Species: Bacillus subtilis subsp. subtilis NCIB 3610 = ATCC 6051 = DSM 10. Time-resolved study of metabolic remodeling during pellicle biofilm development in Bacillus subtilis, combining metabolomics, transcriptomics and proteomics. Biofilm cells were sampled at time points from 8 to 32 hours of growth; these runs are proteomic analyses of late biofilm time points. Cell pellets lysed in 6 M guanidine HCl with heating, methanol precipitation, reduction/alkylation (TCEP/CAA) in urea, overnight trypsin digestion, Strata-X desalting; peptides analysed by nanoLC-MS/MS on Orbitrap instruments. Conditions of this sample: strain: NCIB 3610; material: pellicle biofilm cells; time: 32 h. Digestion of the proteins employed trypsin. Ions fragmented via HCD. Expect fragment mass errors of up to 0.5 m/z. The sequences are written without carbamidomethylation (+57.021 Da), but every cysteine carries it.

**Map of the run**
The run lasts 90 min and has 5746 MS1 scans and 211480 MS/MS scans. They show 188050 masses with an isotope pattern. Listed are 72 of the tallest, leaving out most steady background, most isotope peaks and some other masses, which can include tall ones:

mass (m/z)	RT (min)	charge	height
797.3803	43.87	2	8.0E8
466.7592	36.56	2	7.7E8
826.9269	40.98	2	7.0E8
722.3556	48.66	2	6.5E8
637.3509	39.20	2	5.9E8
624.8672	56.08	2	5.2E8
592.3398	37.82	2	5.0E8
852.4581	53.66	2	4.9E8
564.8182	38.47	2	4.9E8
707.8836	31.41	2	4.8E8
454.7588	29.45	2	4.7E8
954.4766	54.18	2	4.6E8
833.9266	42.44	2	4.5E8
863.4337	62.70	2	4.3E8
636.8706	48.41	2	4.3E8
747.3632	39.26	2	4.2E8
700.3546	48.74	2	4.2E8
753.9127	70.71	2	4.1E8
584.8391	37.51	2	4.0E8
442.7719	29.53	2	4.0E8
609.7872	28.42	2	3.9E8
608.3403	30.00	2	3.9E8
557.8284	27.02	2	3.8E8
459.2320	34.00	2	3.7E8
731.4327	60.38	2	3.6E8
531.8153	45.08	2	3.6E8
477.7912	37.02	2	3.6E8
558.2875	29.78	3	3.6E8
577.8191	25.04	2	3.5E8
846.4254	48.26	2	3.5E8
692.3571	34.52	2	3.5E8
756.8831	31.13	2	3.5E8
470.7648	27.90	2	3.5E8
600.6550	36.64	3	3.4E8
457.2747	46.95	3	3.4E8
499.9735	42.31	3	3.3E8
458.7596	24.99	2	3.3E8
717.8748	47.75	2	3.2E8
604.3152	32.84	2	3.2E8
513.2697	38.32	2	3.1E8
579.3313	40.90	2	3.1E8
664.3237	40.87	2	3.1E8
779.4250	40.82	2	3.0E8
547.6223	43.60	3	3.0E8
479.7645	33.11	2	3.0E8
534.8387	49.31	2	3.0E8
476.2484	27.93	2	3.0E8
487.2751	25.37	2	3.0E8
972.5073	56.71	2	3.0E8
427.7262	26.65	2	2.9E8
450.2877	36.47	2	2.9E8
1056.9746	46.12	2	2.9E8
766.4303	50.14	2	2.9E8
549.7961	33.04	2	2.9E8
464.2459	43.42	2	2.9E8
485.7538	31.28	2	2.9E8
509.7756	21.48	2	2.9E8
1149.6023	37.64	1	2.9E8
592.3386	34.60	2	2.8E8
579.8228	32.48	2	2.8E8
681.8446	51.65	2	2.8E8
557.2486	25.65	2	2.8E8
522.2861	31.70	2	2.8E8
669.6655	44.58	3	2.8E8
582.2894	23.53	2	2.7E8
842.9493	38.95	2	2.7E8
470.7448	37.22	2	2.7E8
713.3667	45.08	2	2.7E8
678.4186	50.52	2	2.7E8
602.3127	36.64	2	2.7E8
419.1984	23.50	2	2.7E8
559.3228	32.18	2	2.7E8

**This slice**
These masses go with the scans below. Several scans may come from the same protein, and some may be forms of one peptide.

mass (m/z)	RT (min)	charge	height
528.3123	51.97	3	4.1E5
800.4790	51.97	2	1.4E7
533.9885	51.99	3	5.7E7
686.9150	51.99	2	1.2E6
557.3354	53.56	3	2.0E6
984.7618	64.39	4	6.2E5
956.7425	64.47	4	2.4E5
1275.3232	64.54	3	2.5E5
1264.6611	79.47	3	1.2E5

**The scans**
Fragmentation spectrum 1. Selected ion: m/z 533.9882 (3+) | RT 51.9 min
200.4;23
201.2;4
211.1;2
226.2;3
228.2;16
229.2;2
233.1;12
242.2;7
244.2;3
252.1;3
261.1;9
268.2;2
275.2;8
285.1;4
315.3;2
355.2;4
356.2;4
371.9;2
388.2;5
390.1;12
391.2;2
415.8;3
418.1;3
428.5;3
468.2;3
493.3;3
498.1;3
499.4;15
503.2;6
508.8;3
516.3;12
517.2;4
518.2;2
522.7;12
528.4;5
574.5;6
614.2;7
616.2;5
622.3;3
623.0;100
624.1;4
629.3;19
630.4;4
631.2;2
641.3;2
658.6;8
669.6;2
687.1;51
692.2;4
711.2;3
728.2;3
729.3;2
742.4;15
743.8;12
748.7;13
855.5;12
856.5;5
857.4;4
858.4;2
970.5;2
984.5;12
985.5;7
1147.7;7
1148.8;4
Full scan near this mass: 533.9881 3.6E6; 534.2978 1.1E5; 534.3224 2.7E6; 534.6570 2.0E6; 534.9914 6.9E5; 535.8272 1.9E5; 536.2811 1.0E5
Fragment ions:
mz,ion
211.1,b2-17
228.2,b2
275.2,y2
285.1,b3
388.2,y3
516.3,y4
517.2,y4 isotope
574.5,y9^2+
616.2,b6
623.0,y10^2+
629.3,y5
630.4,y5 isotope
658.6,y11^2+
687.1,y12^2+
728.2,b7-17
742.4,y6
743.8,y13^2+
855.5,y7
856.5,y7 isotope
984.5,y8
985.5,y8 isotope
1147.7,y9
1148.8,y9 isotope
Proposed peptides:
#1 NLGAPYELLLQIKK, very high, 99%

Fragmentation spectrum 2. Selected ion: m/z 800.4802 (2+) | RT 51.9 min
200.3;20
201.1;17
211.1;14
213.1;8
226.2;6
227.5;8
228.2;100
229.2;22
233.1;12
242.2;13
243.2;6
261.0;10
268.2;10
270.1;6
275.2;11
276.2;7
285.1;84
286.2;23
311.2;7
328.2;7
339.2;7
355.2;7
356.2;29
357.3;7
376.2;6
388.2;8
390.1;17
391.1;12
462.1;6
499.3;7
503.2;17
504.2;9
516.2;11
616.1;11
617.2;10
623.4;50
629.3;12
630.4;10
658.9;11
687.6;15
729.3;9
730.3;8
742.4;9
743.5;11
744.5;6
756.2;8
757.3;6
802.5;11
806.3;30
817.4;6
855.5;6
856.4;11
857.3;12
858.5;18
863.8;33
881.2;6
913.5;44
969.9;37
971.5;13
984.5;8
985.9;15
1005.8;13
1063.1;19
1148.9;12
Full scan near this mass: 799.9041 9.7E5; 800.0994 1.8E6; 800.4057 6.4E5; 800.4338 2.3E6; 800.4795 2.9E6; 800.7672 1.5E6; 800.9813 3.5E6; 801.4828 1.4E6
The same neutral mass as scan 1, at another charge and at about the same time. The peaks in common include that scan's y3, y4, y5, y6, y7, y8, y10^2+ and y13^2+.
Fragment ions:
mz,ion
200.3,a2
211.1,b2-17
228.2,b2
268.2,b3-17
275.2,y2
285.1,b3
328.2,a4
339.2,b4-17
356.2,b4
357.3,b4 isotope
388.2,y3
499.3,y4-17
516.2,y4
616.1,b6
623.4,y10^2+
629.3,y5
742.4,y6
743.5,y13^2+
855.5,y7
858.5,b8
971.5,b9
984.5,y8
Proposed peptides:
#1 NLGAPYELLLQIKK, very high, 99%

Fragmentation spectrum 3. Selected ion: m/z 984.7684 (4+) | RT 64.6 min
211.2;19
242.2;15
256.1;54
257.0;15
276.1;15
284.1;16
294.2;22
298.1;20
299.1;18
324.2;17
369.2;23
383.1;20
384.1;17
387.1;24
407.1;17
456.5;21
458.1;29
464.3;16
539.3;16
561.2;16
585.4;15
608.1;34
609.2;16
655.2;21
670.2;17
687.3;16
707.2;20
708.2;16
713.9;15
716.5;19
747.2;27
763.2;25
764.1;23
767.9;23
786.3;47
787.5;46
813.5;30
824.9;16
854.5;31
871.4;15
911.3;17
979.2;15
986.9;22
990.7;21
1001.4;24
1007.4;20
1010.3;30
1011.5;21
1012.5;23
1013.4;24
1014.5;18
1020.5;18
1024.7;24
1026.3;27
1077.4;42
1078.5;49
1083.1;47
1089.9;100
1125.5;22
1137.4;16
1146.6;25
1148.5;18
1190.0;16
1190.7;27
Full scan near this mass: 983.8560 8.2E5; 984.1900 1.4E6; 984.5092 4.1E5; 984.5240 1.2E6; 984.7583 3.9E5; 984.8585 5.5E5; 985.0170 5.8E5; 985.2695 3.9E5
Fragment ions:
mz,ion
276.1,y5^2+ or y2-18
294.2,y2
407.1,y3
464.3,y4
585.4,b11^2+
608.1,y6
609.2,y6 isotope
707.2,y7
813.5,b17^2+
854.5,y8
990.7,b21^2+
1010.3,y10
1026.3,b22^2+
1077.4,b33^3+
1083.1,b23^2+
1125.5,y11
1148.5,b24^2+
Proposed peptides:
#1 KDGKLPVVNFAAGGVATPADAALMM[Oxidation]QLGADGVFVGSGIFK, moderate, 70%
#2 KDGKLPVVNFAAGGVATPADAALM[Oxidation]MQLGADGVFVGSGIFK, very low, 20%
The fragments leave the site open.

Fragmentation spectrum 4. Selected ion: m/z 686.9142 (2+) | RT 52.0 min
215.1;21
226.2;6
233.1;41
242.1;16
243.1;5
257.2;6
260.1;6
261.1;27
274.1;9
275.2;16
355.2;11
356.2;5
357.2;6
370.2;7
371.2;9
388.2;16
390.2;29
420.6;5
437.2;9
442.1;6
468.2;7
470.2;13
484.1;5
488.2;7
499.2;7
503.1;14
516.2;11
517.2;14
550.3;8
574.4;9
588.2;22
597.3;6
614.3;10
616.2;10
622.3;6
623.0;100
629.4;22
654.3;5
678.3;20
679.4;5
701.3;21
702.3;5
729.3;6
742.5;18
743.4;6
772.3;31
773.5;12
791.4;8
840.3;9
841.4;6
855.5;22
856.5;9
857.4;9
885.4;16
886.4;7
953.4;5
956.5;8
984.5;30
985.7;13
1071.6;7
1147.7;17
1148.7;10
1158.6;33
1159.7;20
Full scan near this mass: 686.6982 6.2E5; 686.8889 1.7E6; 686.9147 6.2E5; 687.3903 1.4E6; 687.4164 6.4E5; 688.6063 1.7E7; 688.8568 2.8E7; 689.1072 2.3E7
Against scan 1, this peptide measures about 227.13 Da lighter. The two peak together, so the shorter may have broken off the longer in the ion source. Shared peaks include that scan's y4, y5, y6, y7, y8, y9, y9^2+ and y10^2+.
Fragment ions:
mz,ion
226.2,b3
257.2,y2-18
275.2,y2
370.2,y3-18
371.2,y3-17 or b4-18
388.2,y3
499.2,y4-17
516.2,y4
574.4,y9^2+
623.0,y10^2+
629.4,y5
742.5,y6
743.4,y6 isotope
855.5,y7
856.5,y7 isotope
857.4,b8
984.5,y8
985.7,y8 isotope
1147.7,y9
1148.7,y9 isotope
Proposed peptides:
#1 GAPYELLLQIKK, very high, 99%

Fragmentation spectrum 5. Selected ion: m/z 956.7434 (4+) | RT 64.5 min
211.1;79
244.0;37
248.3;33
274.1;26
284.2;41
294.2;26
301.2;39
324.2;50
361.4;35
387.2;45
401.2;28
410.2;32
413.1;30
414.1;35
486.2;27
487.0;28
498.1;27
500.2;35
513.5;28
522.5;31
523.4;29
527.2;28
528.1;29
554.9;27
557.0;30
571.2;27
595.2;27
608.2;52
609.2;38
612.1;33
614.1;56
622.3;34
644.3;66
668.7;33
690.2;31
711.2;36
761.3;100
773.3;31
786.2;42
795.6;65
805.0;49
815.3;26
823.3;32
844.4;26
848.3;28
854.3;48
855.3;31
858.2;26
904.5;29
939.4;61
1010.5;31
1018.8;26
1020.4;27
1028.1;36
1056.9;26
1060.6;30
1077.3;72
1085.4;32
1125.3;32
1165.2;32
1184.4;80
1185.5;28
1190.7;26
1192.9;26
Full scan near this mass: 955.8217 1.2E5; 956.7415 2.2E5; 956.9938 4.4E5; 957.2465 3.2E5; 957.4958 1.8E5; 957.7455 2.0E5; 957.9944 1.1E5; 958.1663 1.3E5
Fragment ions:
mz,ion
294.2,y2
301.2,b3
414.1,b4
486.2,b9^2+
557.0,b11^2+
608.2,y6
823.3,b8
854.3,y8
855.3,y8 isotope
1010.5,y10
1018.8,b22^2+
1125.3,y11
Proposed peptides:
#1 DGKLPVVNFAAGGVATPADAALM[Oxidation]M[Oxidation]QLGADGVFVGSGIFK, high, 90%

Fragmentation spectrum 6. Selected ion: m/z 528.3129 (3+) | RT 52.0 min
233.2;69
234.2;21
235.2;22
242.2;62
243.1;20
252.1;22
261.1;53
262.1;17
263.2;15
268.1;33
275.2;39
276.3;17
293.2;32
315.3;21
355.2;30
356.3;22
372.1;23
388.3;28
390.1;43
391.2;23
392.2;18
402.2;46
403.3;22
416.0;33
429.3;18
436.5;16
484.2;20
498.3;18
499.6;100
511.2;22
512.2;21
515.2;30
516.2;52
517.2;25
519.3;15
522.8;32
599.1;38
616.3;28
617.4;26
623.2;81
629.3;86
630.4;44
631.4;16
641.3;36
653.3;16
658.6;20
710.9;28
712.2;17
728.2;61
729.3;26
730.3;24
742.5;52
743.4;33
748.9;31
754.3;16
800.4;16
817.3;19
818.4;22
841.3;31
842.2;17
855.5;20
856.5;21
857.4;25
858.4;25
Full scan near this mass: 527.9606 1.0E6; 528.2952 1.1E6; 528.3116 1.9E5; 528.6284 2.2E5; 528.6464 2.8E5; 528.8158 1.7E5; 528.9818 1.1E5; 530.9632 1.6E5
Relative to scan 1, this peptide measures about 17.03 Da lighter. Recurring here: scan 1's y2, y3, y4, y5, y6, y7, y10^2+ and y11^2+. Shifted by that mass: that scan's b3 to 268.1, b6 to 599.1.
Fragment ions:
mz,ion
268.1,b3
275.2,y2
315.3,y5^2+
388.3,y3
516.2,y4
517.2,y4 isotope
599.1,b6
623.2,y10^2+
629.3,y5
630.4,y5 isotope
658.6,y11^2+
728.2,b7
729.3,b7 isotope
742.5,y6
841.3,b8
842.2,b8 isotope
855.5,y7
Proposed peptides:
#1 N[Ammonia-loss]LGAPYELLLQIKK, high, 90%

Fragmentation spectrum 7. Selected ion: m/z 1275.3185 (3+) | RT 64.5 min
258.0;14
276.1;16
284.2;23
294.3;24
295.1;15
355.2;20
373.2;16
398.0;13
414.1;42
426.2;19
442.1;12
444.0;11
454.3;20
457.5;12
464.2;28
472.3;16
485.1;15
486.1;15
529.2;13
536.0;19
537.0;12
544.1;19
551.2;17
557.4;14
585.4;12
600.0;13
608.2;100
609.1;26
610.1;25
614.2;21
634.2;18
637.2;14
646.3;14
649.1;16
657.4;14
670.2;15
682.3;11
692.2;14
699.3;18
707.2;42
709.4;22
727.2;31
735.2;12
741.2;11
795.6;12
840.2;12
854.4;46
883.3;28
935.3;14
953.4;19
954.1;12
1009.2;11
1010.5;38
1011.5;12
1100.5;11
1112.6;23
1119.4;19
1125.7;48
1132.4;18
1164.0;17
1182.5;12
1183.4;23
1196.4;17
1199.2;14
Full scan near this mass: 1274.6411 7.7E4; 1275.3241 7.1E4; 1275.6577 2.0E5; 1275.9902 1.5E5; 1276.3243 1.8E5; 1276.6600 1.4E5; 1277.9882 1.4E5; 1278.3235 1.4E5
Same neutral mass as scan 5, in a different charge state and at about the same time. The peaks in common include that scan's b4, y2, y6, y8, y10 and y11.
Fragment ions:
mz,ion
276.1,y2-18 or y5^2+
294.3,y2
355.2,b7^2+
414.1,b4
464.2,y4
551.2,y5
585.4,b12^2+
608.2,y6
609.1,y6 isotope
707.2,y7
709.4,b7
854.4,y8
953.4,y9 or b9-17
1010.5,y10
1011.5,y10 isotope
1112.6,b11
1125.7,y11
1164.0,y23^2+
Proposed peptides:
#1 DGKLPVVNFAAGGVATPADAALM[Oxidation]M[Oxidation]QLGADGVFVGSGIFK, very high, 99%

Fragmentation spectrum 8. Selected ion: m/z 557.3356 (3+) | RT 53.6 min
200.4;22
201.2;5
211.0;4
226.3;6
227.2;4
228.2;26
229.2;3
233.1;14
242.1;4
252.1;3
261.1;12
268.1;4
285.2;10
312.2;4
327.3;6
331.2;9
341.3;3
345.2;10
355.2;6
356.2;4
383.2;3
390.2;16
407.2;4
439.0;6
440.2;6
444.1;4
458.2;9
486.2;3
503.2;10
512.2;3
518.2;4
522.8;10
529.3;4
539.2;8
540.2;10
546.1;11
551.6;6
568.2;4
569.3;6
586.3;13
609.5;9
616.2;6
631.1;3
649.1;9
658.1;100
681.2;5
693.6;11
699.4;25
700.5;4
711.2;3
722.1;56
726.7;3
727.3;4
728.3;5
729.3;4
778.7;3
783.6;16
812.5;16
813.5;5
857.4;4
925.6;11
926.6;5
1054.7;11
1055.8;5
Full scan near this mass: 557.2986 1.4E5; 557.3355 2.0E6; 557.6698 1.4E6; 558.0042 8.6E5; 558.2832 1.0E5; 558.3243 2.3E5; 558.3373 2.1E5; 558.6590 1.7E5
Compared with scan 2, the neutral mass is about 70.04 Da heavier. Shared peaks include that scan's b2, b3 and b6. Shifted by that mass: scan 2's y2 to 345.2, y3 to 458.2, y4 to 586.3, y5 to 699.4, y6 to 812.5.
Fragment ions:
mz,ion
211.0,b2-17
228.2,b2
268.1,b3-17
285.2,b3
345.2,y2
440.2,y3-18
458.2,y3
486.2,b9^2+
569.3,y4-17
586.3,y4
609.5,y9^2+
616.2,b6
649.1,y10-18^2+
658.1,y10^2+
693.6,y11^2+
699.4,y5
700.5,y5 isotope
722.1,y12^2+
727.3,b7-18
728.3,b7-17
812.5,y6
813.5,y6 isotope
925.6,y7
926.6,y7 isotope
1054.7,y8
1055.8,y8 isotope
Proposed peptides:
#1 NLGAPYELLLQIK[Butyryl]K, high, 85%

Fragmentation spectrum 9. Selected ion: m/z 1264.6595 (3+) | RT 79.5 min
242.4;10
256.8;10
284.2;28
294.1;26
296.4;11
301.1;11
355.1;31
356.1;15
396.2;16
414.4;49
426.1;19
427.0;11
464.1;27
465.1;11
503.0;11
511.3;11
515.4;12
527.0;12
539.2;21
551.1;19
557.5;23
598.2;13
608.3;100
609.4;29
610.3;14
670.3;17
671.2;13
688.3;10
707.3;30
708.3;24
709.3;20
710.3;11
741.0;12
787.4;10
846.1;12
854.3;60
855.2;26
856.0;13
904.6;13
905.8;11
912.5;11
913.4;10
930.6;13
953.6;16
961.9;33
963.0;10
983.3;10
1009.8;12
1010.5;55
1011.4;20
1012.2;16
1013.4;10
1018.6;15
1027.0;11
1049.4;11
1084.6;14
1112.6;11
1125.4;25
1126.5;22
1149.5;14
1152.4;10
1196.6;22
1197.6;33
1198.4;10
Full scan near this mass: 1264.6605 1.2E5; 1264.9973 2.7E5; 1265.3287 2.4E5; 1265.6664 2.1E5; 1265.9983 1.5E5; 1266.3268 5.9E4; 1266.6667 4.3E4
Against scan 7, the neutral mass is about 31.98 Da lighter. The peaks in common include scan 7's y2, y4, y5, y6, y7, y8, y10 and y11.
Fragment ions:
mz,ion
294.1,y2
301.1,b3
355.1,b7^2+
396.2,b4-18
414.4,b4
464.1,y4
465.1,y4 isotope
511.3,b5
551.1,y5
608.3,y6
609.4,y6 isotope
707.3,y7
854.3,y8
855.2,y8 isotope
961.9,b21^2+
1010.5,y10
1011.4,y10 isotope
1018.6,b22^2+
1112.6,b11
1125.4,y11
1126.5,y11 isotope
1149.5,b24^2+
1196.6,y12
Proposed peptides:
#1 DGKLPVVNFAAGGVATPADAALMMQLGADGVFVGSGIFK, very high, 99%

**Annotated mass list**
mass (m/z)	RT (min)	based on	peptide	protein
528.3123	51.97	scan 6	N[Ammonia-loss]LGAPYELLLQIKK	pdxS
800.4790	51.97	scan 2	NLGAPYELLLQIKK	pdxS
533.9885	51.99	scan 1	NLGAPYELLLQIKK	pdxS
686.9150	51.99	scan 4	GAPYELLLQIKK	pdxS
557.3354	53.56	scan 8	NLGAPYELLLQIK[Butyryl]K	pdxS
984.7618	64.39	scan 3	KDGKLPVVNFAAGGVATPADAALMM[Oxidation]QLGADGVFVGSGIFK (site uncertain)	pdxS
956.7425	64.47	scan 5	DGKLPVVNFAAGGVATPADAALM[Oxidation]M[Oxidation]QLGADGVFVGSGIFK	pdxS
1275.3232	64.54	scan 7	DGKLPVVNFAAGGVATPADAALM[Oxidation]M[Oxidation]QLGADGVFVGSGIFK	pdxS
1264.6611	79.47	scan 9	DGKLPVVNFAAGGVATPADAALMMQLGADGVFVGSGIFK	pdxS

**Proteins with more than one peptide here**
- Scans 1, 2, 3, 4, 5, 6, 7, 8 and 9: 4 peptides of Pyridoxal 5'-phosphate synthase subunit PdxS (pdxS, P37527). These scans cover residues 188-240 of its 294 residues.